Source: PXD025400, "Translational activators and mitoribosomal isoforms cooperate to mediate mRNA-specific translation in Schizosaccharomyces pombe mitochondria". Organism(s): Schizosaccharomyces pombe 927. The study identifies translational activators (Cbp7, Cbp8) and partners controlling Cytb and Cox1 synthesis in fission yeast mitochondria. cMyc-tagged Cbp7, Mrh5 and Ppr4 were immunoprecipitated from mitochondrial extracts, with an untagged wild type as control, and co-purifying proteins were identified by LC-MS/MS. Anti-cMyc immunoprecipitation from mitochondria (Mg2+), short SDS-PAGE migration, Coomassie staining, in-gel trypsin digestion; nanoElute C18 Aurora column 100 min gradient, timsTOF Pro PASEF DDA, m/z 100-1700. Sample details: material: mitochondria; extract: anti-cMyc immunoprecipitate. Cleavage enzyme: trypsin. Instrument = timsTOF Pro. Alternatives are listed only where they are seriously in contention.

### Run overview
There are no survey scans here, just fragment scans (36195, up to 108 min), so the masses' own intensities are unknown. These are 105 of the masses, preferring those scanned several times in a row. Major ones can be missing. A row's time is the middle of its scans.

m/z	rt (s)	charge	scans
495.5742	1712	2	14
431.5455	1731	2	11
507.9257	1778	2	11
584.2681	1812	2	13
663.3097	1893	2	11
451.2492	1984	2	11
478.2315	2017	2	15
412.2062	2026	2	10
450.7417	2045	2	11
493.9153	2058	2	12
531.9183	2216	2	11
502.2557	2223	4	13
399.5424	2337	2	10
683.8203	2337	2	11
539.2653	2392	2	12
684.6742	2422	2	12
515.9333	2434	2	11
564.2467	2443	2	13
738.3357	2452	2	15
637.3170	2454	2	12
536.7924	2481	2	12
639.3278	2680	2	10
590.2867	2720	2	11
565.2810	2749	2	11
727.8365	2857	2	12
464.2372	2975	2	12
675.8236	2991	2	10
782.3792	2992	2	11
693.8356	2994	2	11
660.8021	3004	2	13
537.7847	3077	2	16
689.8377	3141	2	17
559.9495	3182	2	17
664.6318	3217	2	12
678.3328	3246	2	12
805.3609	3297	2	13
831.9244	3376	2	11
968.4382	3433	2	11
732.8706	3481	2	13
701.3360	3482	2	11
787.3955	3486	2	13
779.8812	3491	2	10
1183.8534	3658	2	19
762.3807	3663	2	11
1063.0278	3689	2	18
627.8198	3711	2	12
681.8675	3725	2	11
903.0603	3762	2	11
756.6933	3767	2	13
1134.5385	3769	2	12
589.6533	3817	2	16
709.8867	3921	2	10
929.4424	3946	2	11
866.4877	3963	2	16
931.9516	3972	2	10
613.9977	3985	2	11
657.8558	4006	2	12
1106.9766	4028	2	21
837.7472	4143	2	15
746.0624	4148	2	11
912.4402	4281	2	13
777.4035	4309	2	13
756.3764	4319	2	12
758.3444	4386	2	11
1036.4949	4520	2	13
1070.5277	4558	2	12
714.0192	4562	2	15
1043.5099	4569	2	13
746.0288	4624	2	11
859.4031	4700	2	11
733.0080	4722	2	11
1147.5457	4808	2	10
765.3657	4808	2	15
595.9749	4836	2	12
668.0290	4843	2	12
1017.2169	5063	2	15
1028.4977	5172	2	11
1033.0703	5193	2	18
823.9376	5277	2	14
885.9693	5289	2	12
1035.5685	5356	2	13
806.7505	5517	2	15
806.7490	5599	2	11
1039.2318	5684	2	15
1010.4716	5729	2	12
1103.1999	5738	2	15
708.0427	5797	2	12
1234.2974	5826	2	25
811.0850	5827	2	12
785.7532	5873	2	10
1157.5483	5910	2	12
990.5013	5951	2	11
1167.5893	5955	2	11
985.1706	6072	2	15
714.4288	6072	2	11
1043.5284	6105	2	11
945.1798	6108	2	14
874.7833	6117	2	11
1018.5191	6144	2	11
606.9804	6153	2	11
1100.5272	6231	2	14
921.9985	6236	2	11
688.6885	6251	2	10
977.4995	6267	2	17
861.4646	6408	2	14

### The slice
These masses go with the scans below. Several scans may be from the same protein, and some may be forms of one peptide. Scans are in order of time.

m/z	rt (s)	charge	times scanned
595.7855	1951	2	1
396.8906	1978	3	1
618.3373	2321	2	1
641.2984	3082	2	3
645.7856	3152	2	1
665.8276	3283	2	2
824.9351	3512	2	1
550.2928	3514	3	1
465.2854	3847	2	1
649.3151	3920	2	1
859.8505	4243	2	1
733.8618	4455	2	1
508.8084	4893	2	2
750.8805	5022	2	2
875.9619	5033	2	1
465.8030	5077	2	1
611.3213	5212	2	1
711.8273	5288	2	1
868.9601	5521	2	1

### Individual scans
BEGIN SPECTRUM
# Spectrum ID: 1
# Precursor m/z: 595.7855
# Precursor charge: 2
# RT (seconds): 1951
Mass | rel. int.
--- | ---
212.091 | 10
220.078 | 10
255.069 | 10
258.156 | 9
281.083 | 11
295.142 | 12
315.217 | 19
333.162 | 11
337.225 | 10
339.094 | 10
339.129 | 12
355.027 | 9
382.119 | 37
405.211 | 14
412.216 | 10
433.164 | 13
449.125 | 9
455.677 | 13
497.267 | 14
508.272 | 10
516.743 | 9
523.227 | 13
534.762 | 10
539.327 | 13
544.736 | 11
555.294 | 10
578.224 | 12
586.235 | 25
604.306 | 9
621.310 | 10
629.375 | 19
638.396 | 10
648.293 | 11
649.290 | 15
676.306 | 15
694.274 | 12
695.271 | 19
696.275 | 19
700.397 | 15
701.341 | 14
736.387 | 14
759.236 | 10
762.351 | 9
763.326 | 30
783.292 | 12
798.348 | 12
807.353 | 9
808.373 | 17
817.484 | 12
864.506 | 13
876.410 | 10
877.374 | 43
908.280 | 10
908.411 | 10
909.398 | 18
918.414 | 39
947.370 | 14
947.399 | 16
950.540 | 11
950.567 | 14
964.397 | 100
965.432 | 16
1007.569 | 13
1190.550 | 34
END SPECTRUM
ID: LLSNDNEETR
How sure: very strong
Protein: Protein VAC14 homolog (SPBC25H2.03, P87145)
Ion assignments:
- 258.156: y2-18
- 405.211: y3
- 648.293: y5
- 763.326: y6
- 877.374: y7
- 947.370: y8-17
- 964.397: y8

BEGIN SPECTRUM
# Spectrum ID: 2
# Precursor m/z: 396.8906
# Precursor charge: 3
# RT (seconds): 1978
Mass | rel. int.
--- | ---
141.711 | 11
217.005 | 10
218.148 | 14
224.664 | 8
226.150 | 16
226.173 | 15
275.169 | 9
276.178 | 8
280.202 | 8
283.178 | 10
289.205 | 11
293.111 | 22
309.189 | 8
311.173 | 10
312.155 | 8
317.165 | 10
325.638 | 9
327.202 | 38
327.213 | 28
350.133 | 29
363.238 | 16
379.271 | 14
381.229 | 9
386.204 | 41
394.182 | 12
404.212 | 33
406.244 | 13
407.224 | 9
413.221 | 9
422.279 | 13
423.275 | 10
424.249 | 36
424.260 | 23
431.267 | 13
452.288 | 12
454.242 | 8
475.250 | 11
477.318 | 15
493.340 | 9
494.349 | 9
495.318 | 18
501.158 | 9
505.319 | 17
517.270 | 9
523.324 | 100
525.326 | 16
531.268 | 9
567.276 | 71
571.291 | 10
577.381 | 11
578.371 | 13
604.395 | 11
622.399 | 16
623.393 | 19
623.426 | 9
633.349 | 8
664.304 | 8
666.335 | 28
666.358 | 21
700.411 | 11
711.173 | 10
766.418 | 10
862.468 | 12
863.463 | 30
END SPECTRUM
ID: TPKPVVYEGAK
How sure: very strong
Protein: Probable 3-mercaptopyruvate sulfurtransferase (tum1, Q9USJ1)
Ion assignments:
- 218.148: y2
- 275.169: y3
- 293.111: int YE
- 309.189: b3-18
- 327.202: b3
- 350.133: int YEG
- 386.204: y4-18
- 404.212: y4
- 406.244: b4-18
- 407.224: b4-17
- 424.260: b4
- 505.319: b5-18
- 523.324: b5
- 567.276: y5
- 622.399: b6
- 666.335: y6
- 862.468: y8

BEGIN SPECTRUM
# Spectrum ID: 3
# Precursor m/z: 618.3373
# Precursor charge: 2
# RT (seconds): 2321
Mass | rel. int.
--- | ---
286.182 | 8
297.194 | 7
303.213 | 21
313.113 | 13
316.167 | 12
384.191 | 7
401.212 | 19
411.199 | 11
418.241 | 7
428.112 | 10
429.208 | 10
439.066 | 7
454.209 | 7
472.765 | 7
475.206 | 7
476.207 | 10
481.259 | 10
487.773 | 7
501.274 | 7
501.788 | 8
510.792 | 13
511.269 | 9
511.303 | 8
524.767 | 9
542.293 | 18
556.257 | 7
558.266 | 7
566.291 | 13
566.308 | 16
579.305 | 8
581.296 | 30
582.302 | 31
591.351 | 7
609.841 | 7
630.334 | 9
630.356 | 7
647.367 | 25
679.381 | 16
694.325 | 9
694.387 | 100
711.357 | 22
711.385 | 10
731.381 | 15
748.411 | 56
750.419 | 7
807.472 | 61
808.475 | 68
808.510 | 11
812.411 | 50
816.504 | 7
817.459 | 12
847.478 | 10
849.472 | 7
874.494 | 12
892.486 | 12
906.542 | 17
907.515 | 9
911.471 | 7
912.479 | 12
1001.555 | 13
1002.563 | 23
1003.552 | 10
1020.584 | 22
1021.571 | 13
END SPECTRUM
ID: NTNVIIYDRK
How sure: very strong
Protein: Probable 3-mercaptopyruvate sulfurtransferase (tum1, Q9USJ1)
Ion assignments:
- 303.213: y2
- 313.113: b3-17
- 401.212: y3-17
- 411.199: b4-18
- 418.241: y3
- 429.208: b4
- 501.788: y8-18^2
- 510.792: y8^2
- 542.293: b5
- 581.296: y4
- 694.387: y5
- 807.472: y6
- 906.542: y7
- 1002.563: y8-18
- 1003.552: y8-17
- 1020.584: y8

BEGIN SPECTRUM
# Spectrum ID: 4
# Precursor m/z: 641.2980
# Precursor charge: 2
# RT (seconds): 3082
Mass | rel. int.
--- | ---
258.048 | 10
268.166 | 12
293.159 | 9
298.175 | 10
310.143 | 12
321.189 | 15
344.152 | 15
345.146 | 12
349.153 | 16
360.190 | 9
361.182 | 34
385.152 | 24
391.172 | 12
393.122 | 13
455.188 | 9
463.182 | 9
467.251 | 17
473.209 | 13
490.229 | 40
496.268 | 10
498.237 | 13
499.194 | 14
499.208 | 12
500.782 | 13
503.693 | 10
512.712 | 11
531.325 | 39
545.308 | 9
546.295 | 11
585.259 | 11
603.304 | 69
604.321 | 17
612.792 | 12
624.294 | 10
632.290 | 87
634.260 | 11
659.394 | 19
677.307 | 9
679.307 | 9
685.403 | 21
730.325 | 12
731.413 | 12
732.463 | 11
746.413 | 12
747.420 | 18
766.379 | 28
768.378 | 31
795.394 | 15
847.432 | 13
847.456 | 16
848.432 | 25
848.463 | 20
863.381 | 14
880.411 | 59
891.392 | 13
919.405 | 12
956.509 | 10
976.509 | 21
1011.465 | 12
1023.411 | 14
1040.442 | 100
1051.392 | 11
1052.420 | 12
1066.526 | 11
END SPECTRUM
ID: QLC(+57.02)NYIEGER
How sure: very strong
Protein: Protein VAC14 homolog (SPBC25H2.03, P87145)
Ion assignments:
- 344.152: y3-17
- 361.182: y3
- 385.152: b3-17
- 490.229: y4
- 499.194: b4-17
- 603.304: y5
- 632.290: prec-18^2
- 766.379: y6
- 863.381: y7-17
- 880.411: y7
- 1023.411: y8-17
- 1040.442: y8

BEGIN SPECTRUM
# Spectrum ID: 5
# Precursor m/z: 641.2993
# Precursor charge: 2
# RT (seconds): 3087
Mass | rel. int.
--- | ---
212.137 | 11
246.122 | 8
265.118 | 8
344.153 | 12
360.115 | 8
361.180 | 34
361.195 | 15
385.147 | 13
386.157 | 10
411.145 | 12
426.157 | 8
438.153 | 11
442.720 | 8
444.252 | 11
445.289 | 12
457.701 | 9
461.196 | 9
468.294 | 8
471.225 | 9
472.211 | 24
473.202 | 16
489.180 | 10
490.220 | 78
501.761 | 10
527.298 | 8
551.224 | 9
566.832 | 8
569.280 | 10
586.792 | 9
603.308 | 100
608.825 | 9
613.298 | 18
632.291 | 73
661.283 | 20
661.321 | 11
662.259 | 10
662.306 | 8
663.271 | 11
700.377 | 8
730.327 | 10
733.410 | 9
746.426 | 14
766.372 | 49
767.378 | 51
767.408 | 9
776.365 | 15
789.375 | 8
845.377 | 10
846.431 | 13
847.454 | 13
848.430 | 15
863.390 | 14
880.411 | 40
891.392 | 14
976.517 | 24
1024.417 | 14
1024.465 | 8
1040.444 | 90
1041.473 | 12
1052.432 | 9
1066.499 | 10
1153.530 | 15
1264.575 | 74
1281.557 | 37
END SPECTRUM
Same precursor as scan 4 and at about the same time. The peaks in common include that scan's y3, y4, y5, y6, y7 and y8.
ID: QLC(+57.02)NYIEGER
How sure: very strong
Protein: Protein VAC14 homolog (SPBC25H2.03, P87145)
Ion assignments:
- 344.153: y3-17
- 361.180: y3
- 385.147: b3-17
- 472.211: y4-18
- 473.202: y4-17
- 490.220: y4
- 551.224: int LC(+57.02)NY
- 603.308: y5
- 632.291: prec-18^2
- 661.283: b5-18
- 662.259: b5-17
- 766.372: y6
- 863.390: y7-17
- 880.411: y7
- 1040.444: y8
- 1153.530: y9

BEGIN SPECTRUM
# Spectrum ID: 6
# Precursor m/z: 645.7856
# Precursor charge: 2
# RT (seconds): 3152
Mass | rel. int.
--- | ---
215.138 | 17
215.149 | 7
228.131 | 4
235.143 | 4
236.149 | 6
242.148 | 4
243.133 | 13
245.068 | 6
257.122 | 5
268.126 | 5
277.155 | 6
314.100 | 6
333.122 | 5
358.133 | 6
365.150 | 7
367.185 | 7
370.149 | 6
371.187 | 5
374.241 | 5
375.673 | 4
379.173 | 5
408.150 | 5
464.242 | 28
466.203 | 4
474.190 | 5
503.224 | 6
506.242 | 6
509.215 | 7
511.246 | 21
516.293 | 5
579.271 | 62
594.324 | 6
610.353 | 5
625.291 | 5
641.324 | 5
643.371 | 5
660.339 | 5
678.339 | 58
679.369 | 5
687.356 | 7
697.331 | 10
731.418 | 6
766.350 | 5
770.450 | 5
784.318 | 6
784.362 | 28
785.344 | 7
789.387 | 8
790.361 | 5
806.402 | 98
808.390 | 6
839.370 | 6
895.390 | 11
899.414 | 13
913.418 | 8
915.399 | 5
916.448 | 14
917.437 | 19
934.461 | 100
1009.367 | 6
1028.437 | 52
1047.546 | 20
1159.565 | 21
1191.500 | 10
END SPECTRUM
ID: VYDESWSGYGK
How sure: very strong
Protein: Probable 3-mercaptopyruvate sulfurtransferase (tum1, Q9USJ1)
Ion assignments:
- 235.143: a2
- 511.246: y5
- 697.331: y6
- 766.350: y7-18
- 784.362: y7
- 895.390: y8-18
- 913.418: y8
- 1028.437: y9
- 1191.500: y10

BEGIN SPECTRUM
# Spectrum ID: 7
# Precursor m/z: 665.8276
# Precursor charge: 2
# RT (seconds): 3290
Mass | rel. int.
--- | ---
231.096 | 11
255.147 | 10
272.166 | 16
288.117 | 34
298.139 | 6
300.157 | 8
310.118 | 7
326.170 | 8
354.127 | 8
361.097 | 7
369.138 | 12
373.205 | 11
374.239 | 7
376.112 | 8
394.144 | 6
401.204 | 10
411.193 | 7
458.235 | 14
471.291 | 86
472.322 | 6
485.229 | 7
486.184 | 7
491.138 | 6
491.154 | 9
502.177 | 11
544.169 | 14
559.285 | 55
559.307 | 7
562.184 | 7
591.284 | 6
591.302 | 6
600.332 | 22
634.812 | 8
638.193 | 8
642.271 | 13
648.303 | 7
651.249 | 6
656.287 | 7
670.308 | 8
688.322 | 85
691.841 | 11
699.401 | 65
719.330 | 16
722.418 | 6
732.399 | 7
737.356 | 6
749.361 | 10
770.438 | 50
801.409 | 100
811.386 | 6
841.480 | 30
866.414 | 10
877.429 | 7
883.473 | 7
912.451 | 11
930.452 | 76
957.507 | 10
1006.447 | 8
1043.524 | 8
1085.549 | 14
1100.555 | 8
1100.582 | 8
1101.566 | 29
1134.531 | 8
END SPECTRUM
ID: TEGLELETGEPR
How sure: very strong
Protein: Probable 3-mercaptopyruvate sulfurtransferase (tum1, Q9USJ1)
Ion assignments:
- 231.096: b2
- 255.147: y2-17
- 288.117: b3
- 300.157: int EGL
- 373.205: a4
- 401.204: b4
- 458.235: y4
- 559.285: y5
- 670.308: y6-18
- 688.322: y6
- 801.409: y7
- 912.451: y8-18
- 930.452: b9
- 1043.524: y9
- 1100.555: y10
Likely co-fragmented peptide: DMEDAAVEPINK [z=2] - y3 374.239, y4 471.291, b5 562.184, y5 600.332, y6 699.401, y7 770.438, y8 841.480, y10 1085.549

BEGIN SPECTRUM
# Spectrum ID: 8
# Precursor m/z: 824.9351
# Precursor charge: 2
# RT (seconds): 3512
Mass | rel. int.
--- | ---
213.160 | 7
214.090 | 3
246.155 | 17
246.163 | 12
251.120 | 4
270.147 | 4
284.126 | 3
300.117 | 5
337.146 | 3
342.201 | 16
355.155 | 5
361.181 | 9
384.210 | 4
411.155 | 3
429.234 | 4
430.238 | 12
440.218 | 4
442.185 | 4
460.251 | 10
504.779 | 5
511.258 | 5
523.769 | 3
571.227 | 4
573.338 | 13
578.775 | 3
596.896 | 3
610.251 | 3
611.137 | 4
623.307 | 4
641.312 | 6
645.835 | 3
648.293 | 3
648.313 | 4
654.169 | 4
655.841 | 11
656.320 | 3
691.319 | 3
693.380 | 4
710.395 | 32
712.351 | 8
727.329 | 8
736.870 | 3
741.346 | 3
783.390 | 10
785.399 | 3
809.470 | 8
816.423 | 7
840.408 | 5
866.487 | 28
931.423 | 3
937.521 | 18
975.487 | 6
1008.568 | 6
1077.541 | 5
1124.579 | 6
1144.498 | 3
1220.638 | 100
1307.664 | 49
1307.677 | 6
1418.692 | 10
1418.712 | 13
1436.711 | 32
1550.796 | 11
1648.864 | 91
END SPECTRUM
ID: VIESPDAAGVHIVDAR
How sure: very strong
Protein: Probable 3-mercaptopyruvate sulfurtransferase (tum1, Q9USJ1)
Ion assignments:
- 213.160: b2
- 246.155: y2
- 284.126: int PDA
- 300.117: int SPD
- 342.201: b3
- 361.181: y3
- 429.234: b4
- 460.251: y4
- 504.779: y10^2
- 573.338: y5
- 623.307: b6-18
- 641.312: b6
- 645.835: y13-17^2
- 693.380: y6-17
- 710.395: y6
- 712.351: b7
- 783.390: b8
- 809.470: y7
- 816.423: prec-17^2
- 840.408: b9
- 866.487: y8
- 937.521: y9
- 1008.568: y10
- 1220.638: y12
- 1307.664: y13
- 1418.692: y14-18
- 1436.711: y14
- 1648.864: prec

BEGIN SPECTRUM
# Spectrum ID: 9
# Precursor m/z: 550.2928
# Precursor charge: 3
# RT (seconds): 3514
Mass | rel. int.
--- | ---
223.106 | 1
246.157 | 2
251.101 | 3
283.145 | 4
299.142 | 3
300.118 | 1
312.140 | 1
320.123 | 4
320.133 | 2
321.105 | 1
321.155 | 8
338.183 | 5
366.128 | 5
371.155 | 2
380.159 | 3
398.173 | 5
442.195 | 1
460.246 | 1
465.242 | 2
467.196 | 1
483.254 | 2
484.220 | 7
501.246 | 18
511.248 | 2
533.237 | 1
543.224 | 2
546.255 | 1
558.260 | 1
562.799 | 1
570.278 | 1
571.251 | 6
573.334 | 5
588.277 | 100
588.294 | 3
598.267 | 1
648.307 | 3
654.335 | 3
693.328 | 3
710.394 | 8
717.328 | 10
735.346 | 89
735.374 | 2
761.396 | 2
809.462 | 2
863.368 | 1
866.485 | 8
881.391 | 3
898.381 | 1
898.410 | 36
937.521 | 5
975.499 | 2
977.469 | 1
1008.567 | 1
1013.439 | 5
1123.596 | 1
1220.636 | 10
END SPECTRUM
Same neutral mass as scan 8, at another charge and at about the same time. Shared peaks include that scan's y4, y5, y6, y7, y8, y9, y10 and y12.
ID: VIESPDAAGVHIVDAR
How sure: strong
Protein: Probable 3-mercaptopyruvate sulfurtransferase (tum1, Q9USJ1)
Ion assignments:
- 246.157: y2
- 460.246: y4
- 573.334: y5
- 654.335: y13^2
- 710.394: y6
- 809.462: y7
- 866.485: y8
- 937.521: y9
- 1008.567: y10
- 1123.596: y11
- 1220.636: y12
Likely co-fragmented peptide: SDYFSYYR [z=2] - y2 338.183, b3 366.128, y3 501.246, y4 588.277, y5 735.346, y6 898.410, y7 1013.439

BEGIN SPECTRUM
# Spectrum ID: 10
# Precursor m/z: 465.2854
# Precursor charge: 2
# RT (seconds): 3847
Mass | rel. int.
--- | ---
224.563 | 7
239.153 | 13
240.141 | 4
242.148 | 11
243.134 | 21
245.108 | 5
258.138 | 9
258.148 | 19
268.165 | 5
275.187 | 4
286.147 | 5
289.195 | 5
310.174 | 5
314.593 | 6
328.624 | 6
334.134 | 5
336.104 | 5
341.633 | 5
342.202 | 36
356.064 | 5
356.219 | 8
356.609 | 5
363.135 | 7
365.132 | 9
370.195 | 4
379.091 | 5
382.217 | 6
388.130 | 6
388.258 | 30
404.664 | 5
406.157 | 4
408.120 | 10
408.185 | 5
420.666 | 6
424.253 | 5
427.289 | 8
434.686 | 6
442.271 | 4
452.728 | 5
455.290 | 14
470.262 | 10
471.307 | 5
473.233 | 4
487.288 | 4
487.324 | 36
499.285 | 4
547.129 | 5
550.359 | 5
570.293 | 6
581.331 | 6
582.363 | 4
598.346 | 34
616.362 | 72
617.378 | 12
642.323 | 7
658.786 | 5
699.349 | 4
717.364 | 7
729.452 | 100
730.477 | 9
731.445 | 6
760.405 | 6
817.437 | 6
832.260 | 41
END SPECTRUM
ID: SLIEVLQK
How sure: moderate
Protein: Protein VAC14 homolog (SPBC25H2.03, P87145), if the peptide is right
Ion assignments:
- 242.148: int LQ
- 243.134: int IE
- 258.148: y2-17
- 342.202: int IEV
- 356.219: y6-18^2
- 388.258: y3
- 455.290: int LIEV
- 470.262: int EVLQ
- 487.324: y4
- 598.346: y5-18
- 616.362: y5
- 729.452: y6

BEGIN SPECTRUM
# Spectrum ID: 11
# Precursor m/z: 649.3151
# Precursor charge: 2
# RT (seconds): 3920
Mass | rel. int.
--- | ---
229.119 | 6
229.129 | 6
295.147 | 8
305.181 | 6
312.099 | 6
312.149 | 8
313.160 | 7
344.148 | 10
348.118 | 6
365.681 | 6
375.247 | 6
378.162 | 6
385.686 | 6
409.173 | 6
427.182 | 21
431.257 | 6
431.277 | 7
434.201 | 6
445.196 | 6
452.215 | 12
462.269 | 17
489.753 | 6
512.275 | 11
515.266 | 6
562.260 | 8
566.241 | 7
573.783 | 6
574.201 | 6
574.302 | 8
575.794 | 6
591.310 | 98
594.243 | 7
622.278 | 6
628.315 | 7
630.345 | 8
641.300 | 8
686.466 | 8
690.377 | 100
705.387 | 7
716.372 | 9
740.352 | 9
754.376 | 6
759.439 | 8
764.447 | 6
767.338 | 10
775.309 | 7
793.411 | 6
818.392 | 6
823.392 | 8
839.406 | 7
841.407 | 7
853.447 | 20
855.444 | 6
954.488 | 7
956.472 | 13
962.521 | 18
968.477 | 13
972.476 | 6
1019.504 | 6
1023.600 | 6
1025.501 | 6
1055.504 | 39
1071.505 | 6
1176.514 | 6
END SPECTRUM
ID: EISDYVESSLR
How sure: very strong
Protein: Protein VAC14 homolog (SPBC25H2.03, P87145)
Ion assignments:
- 229.119: int VE
- 427.182: b4-18
- 445.196: b4
- 462.269: y4
- 575.794: y10-18^2
- 591.310: y5
- 690.377: y6
- 853.447: y7
- 968.477: y8
- 1055.504: y9

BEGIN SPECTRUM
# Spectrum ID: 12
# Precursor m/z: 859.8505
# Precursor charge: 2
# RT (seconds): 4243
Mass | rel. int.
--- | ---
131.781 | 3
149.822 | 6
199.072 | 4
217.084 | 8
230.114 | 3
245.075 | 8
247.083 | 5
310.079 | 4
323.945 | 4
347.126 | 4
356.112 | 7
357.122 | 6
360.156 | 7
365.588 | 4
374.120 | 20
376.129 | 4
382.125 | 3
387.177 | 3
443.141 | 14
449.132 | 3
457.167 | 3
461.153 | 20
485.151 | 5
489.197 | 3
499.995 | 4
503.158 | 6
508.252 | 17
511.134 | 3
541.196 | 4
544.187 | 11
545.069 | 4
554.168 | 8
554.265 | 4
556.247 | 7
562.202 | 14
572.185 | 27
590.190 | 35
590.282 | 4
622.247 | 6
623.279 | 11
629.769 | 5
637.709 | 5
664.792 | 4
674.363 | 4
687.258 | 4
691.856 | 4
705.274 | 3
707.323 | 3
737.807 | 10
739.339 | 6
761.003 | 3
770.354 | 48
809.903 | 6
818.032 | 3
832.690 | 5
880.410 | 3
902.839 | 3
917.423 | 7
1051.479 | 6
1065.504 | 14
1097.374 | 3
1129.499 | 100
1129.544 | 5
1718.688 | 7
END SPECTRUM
ID: DEESEPDFFDSM(+15.99)VR
How sure: very strong
Protein: Protein VAC14 homolog (SPBC25H2.03, P87145)
Ion assignments:
- 217.084: a2
- 245.075: b2
- 356.112: b3-18
- 360.156: int PDF
- 374.120: b3
- 443.141: b4-18
- 461.153: b4
- 489.197: int EPDF
- 508.252: y4
- 556.247: y9-18^2
- 562.202: a5
- 572.185: b5-18
- 590.190: b5
- 622.247: int PDFFD
- 623.279: y5
- 629.769: y10^2
- 687.258: b6
- 737.807: y12^2
- 770.354: y6
- 917.423: y7
- 1065.504: y9-64
- 1129.499: y9
- 1718.688: prec

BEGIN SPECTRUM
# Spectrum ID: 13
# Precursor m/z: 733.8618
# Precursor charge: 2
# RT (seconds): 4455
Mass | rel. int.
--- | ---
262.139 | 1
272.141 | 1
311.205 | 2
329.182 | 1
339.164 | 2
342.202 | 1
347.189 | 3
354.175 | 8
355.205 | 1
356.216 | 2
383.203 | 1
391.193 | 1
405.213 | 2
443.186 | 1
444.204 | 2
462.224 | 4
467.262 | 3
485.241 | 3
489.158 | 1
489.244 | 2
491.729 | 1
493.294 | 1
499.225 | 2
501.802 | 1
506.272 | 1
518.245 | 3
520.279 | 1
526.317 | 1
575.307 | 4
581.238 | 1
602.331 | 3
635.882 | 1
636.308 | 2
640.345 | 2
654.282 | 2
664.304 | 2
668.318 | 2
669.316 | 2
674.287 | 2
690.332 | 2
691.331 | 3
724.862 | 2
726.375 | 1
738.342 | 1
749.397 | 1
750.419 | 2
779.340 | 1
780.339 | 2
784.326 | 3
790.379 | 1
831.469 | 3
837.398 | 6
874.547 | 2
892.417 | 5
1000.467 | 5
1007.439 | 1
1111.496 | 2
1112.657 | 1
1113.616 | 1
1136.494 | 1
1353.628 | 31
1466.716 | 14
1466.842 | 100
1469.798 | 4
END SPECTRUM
ID: LPGAQYFDIDEAK
How sure: very strong
Protein: Probable 3-mercaptopyruvate sulfurtransferase (tum1, Q9USJ1)
Ion assignments:
- 329.182: y3-18
- 347.189: y3
- 354.175: int PGAQ
- 444.204: y4-18
- 462.224: y4
- 467.262: b5
- 491.729: y8-18^2
- 575.307: y5
- 668.318: y12-18^2
- 690.332: y6
- 724.862: prec-18^2
- 837.398: y7
- 892.417: b8
- 1000.467: y8
- 1111.496: y9-17
- 1353.628: y12
- 1466.716: prec

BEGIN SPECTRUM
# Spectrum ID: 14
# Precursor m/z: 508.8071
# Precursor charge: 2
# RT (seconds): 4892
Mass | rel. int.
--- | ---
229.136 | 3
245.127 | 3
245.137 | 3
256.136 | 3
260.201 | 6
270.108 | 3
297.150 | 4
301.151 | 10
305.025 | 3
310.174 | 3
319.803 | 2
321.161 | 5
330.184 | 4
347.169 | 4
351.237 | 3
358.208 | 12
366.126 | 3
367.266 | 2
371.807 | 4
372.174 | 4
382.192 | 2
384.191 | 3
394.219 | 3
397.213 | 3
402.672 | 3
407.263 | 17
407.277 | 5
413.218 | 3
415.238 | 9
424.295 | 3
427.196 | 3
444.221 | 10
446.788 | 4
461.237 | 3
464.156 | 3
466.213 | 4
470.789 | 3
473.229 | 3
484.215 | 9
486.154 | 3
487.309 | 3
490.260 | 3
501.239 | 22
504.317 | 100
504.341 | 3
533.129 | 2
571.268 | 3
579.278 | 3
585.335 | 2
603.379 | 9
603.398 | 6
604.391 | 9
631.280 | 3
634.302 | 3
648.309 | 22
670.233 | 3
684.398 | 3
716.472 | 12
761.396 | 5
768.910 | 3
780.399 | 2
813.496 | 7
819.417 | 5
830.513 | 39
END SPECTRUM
ID: SVNLVPFLK
How sure: very strong
Protein: Protein VAC14 homolog (SPBC25H2.03, P87145)
Ion assignments:
- 245.127: int PF
- 260.201: y2
- 301.151: b3
- 397.213: b4-17
- 407.263: y3
- 504.317: y4
- 603.379: y5
- 716.472: y6
- 813.496: y7-17
- 830.513: y7

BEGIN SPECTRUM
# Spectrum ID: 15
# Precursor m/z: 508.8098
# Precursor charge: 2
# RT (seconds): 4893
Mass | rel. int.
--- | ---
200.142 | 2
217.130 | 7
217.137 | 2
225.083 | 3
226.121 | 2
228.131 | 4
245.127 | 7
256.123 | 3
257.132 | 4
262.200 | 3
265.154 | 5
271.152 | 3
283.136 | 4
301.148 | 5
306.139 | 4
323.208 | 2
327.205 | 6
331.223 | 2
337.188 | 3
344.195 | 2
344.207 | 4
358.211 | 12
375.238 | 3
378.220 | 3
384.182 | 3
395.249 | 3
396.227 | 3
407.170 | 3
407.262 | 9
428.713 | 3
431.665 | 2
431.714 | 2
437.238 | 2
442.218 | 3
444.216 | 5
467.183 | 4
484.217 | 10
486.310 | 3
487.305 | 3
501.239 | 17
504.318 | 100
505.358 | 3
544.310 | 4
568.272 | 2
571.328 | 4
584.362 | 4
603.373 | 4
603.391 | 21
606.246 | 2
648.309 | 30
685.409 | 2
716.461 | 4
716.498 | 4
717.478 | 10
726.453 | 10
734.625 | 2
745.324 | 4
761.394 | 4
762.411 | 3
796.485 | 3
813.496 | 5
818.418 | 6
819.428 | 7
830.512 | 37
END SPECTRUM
Same precursor as scan 14 and at about the same time. Recurring here: scan 14's b3, y3, y4, y5, y6 and y7.
ID: SVNLVPFLK
How sure: very strong
Protein: Protein VAC14 homolog (SPBC25H2.03, P87145)
Ion assignments:
- 217.130: int PF-28
- 228.131: int NL
- 245.127: int PF
- 283.136: b3-18
- 301.148: b3
- 344.195: int VPF
- 358.211: int PFL
- 396.227: b4-18
- 407.262: y3
- 504.318: y4
- 603.391: y5
- 716.461: y6
- 813.496: y7-17
- 830.512: y7

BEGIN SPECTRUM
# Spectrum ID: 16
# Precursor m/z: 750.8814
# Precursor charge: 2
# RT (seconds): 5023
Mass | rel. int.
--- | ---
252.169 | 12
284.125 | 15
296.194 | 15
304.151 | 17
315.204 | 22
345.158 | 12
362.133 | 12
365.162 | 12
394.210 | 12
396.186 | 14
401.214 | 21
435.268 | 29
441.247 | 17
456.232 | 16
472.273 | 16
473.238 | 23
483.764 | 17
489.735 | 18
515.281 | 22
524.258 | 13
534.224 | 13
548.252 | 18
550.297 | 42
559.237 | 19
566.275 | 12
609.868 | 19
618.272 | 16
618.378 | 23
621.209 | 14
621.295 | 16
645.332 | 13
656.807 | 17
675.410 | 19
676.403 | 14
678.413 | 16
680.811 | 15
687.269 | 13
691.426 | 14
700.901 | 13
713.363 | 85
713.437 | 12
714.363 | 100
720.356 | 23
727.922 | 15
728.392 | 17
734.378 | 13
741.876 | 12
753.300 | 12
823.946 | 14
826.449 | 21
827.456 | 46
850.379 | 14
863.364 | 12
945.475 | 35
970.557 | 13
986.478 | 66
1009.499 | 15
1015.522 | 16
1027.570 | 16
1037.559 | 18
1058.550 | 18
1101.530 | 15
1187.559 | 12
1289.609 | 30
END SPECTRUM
ID: IVTSNC(+57.02)LYDFLR
How sure: very strong
Protein: Protein VAC14 homolog (SPBC25H2.03, P87145)
Ion assignments:
- 296.194: b3-18
- 435.268: y3
- 515.281: b5
- 550.297: y4
- 713.363: y5
- 741.876: prec-18^2
- 826.449: y6
- 986.478: y7
- 1187.559: y9

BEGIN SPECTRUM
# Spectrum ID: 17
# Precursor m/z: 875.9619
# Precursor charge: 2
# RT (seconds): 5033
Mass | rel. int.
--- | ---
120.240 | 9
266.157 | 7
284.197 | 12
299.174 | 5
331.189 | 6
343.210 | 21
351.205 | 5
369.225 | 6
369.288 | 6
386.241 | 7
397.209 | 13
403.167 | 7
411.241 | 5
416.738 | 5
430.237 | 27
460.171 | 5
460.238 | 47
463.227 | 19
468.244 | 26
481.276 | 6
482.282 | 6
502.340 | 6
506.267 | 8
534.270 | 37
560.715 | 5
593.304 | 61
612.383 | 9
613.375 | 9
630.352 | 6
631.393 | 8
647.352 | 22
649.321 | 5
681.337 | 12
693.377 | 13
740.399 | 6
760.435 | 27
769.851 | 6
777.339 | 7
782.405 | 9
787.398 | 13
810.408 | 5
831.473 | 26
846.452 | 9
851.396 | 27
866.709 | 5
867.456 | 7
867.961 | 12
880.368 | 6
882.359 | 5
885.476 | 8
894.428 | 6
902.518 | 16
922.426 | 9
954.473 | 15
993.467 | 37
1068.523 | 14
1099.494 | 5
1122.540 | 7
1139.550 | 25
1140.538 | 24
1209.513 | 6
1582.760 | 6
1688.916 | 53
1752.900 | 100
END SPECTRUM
ID: AVISQLANDFVYSPAR
How sure: strong
Protein: Protein VAC14 homolog (SPBC25H2.03, P87145)
Ion assignments:
- 284.197: b3
- 299.174: int LAN
- 343.210: y3
- 430.237: y4
- 481.276: b5-18
- 593.304: y5
- 612.383: b6
- 782.405: y14-17^2
- 867.456: prec-17^2
- 867.961: prec-17^2 isotope
- 954.473: y8
- 1068.523: y9
- 1122.540: y10-17
- 1139.550: y10

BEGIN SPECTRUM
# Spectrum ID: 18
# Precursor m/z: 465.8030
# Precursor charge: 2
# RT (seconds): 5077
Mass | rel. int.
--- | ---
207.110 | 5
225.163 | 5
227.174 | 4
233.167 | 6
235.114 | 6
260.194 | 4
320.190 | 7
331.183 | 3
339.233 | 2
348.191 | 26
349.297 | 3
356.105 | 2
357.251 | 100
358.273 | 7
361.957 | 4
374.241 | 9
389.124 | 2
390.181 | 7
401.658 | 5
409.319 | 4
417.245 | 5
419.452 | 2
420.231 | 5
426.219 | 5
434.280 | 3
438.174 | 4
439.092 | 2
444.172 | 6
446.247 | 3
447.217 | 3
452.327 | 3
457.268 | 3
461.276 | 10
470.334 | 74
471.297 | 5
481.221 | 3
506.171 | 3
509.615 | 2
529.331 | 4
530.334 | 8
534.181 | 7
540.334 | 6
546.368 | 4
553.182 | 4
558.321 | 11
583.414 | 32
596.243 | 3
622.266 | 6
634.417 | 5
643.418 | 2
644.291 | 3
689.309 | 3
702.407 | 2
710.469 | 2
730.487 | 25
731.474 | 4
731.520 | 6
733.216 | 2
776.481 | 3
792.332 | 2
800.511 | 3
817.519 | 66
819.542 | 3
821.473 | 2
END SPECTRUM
ID: ISFILPIK
How sure: very strong
Protein: Probable 3-mercaptopyruvate sulfurtransferase (tum1, Q9USJ1)
Ion assignments:
- 227.174: int IL
- 260.194: y2
- 348.191: b3
- 357.251: y3
- 452.327: y4-18
- 461.276: b4
- 470.334: y4
- 471.297: int FILP
- 583.414: y5
- 730.487: y6
- 817.519: y7

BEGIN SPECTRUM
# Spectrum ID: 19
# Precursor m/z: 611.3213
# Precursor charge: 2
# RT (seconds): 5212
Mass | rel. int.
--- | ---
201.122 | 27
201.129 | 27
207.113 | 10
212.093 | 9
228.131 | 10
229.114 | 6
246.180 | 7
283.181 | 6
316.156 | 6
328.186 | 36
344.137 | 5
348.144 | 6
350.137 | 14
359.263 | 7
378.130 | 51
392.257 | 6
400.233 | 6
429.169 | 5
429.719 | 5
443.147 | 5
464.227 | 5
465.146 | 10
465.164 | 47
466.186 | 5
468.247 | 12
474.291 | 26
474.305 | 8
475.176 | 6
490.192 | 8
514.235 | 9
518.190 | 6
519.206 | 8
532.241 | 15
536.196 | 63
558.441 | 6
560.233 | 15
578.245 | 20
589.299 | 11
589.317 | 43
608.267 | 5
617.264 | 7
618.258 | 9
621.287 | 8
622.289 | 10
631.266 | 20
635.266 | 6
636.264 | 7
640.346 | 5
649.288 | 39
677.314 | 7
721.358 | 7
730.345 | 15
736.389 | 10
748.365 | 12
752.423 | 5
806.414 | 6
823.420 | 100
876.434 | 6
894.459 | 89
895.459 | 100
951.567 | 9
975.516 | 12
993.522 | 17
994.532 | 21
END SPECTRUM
ID: DLVASFDDIVK
How sure: very strong
Protein: Probable 3-mercaptopyruvate sulfurtransferase (tum1, Q9USJ1)
Ion assignments:
- 201.122: a2
- 229.114: b2
- 246.180: y2
- 328.186: b3
- 359.263: y3
- 378.130: int FDD
- 465.164: int SFDD
- 468.247: b5-18
- 474.291: y4
- 589.317: y5
- 730.345: b7-18
- 736.389: y6
- 823.420: y7
- 876.434: y8-18
- 894.459: y8
- 895.459: y8 isotope
- 975.516: y9-18
- 993.522: y9
- 994.532: y9 isotope

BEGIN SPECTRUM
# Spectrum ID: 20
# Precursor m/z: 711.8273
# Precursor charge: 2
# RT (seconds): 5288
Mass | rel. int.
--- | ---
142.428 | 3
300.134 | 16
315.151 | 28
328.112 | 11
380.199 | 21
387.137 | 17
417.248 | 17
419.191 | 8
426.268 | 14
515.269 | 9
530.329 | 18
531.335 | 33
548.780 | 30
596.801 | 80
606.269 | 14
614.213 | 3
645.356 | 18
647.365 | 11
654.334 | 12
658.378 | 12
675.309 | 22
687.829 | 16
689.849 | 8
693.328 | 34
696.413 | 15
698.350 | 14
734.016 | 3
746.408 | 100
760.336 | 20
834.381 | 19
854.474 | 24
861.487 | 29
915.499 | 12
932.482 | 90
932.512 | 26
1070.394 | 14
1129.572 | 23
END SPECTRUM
ID: DDPYWTDLLER
How sure: very strong
Protein: Protein VAC14 homolog (SPBC25H2.03, P87145)
Ion assignments:
- 328.112: b3
- 417.248: y3
- 530.329: y4
- 596.801: y9^2
- 645.356: y5
- 746.408: y6
- 932.482: y7

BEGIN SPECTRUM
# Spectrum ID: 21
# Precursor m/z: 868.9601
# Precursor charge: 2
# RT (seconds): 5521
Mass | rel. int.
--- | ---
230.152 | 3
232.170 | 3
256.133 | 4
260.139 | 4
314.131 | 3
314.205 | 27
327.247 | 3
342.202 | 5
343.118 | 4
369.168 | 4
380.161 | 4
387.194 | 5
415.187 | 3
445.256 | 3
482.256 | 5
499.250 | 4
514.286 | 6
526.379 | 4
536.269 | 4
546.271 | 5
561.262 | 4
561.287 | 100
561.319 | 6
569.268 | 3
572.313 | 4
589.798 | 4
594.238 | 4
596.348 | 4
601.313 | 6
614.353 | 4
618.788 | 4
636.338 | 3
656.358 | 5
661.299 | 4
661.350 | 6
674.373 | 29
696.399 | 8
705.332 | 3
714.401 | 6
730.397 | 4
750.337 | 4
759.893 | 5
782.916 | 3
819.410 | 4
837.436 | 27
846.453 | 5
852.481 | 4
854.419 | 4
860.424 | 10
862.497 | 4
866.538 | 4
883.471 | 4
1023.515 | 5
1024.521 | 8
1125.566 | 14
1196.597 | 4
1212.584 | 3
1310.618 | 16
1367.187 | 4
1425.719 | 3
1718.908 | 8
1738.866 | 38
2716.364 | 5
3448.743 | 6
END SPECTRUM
ID: TVLLDATWYLPTDTK
How sure: strong
Protein: Probable 3-mercaptopyruvate sulfurtransferase (tum1, Q9USJ1)
Ion assignments:
- 230.152: y2-18
- 314.205: b3
- 342.202: int LLD
- 561.287: y5
- 589.798: y10-17^2
- 656.358: y6-18
- 674.373: y6
- 696.399: b7-18
- 714.401: b7
- 759.893: y13-18^2
- 819.410: y7-18
- 837.436: y7
- 1023.515: y8
- 1310.618: y11

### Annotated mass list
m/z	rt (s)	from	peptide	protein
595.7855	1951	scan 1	LLSNDNEETR	SPBC25H2.03
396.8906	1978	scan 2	TPKPVVYEGAK	tum1
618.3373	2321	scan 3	NTNVIIYDRK	tum1
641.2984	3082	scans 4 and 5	QLC(+57.02)NYIEGER	SPBC25H2.03
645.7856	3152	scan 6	VYDESWSGYGK	tum1
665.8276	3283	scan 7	TEGLELETGEPR	tum1
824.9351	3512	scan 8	VIESPDAAGVHIVDAR	tum1
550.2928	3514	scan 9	VIESPDAAGVHIVDAR	tum1
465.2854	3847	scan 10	SLIEVLQK (uncertain)	SPBC25H2.03, if the peptide is right
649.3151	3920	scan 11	EISDYVESSLR	SPBC25H2.03
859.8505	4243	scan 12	DEESEPDFFDSM(+15.99)VR	SPBC25H2.03
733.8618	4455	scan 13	LPGAQYFDIDEAK	tum1
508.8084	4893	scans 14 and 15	SVNLVPFLK	SPBC25H2.03
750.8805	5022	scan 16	IVTSNC(+57.02)LYDFLR	SPBC25H2.03
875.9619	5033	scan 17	AVISQLANDFVYSPAR	SPBC25H2.03
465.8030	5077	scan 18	ISFILPIK	tum1
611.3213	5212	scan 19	DLVASFDDIVK	tum1
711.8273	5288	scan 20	DDPYWTDLLER	SPBC25H2.03
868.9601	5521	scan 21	TVLLDATWYLPTDTK	tum1

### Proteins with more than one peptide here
- Scans 1, 4, 5, 11, 12, 14, 15, 16, 17 and 20: 8 peptides of Protein VAC14 homolog (SPBC25H2.03, P87145). These scans cover residues 42-57, 263-274, 290-303, 313-323, 444-453, 510-518, 541-550 and 725-735 of its 811 residues. Scan 10 may belong here too.
- Scans 2, 3, 6, 7, 8, 9, 13, 18, 19 and 21: 9 peptides of Probable 3-mercaptopyruvate sulfurtransferase (tum1, Q9USJ1). These scans cover residues 8-15, 28-42, 53-65, 93-102, 134-156, 160-186 and 275-285 of its 298 residues.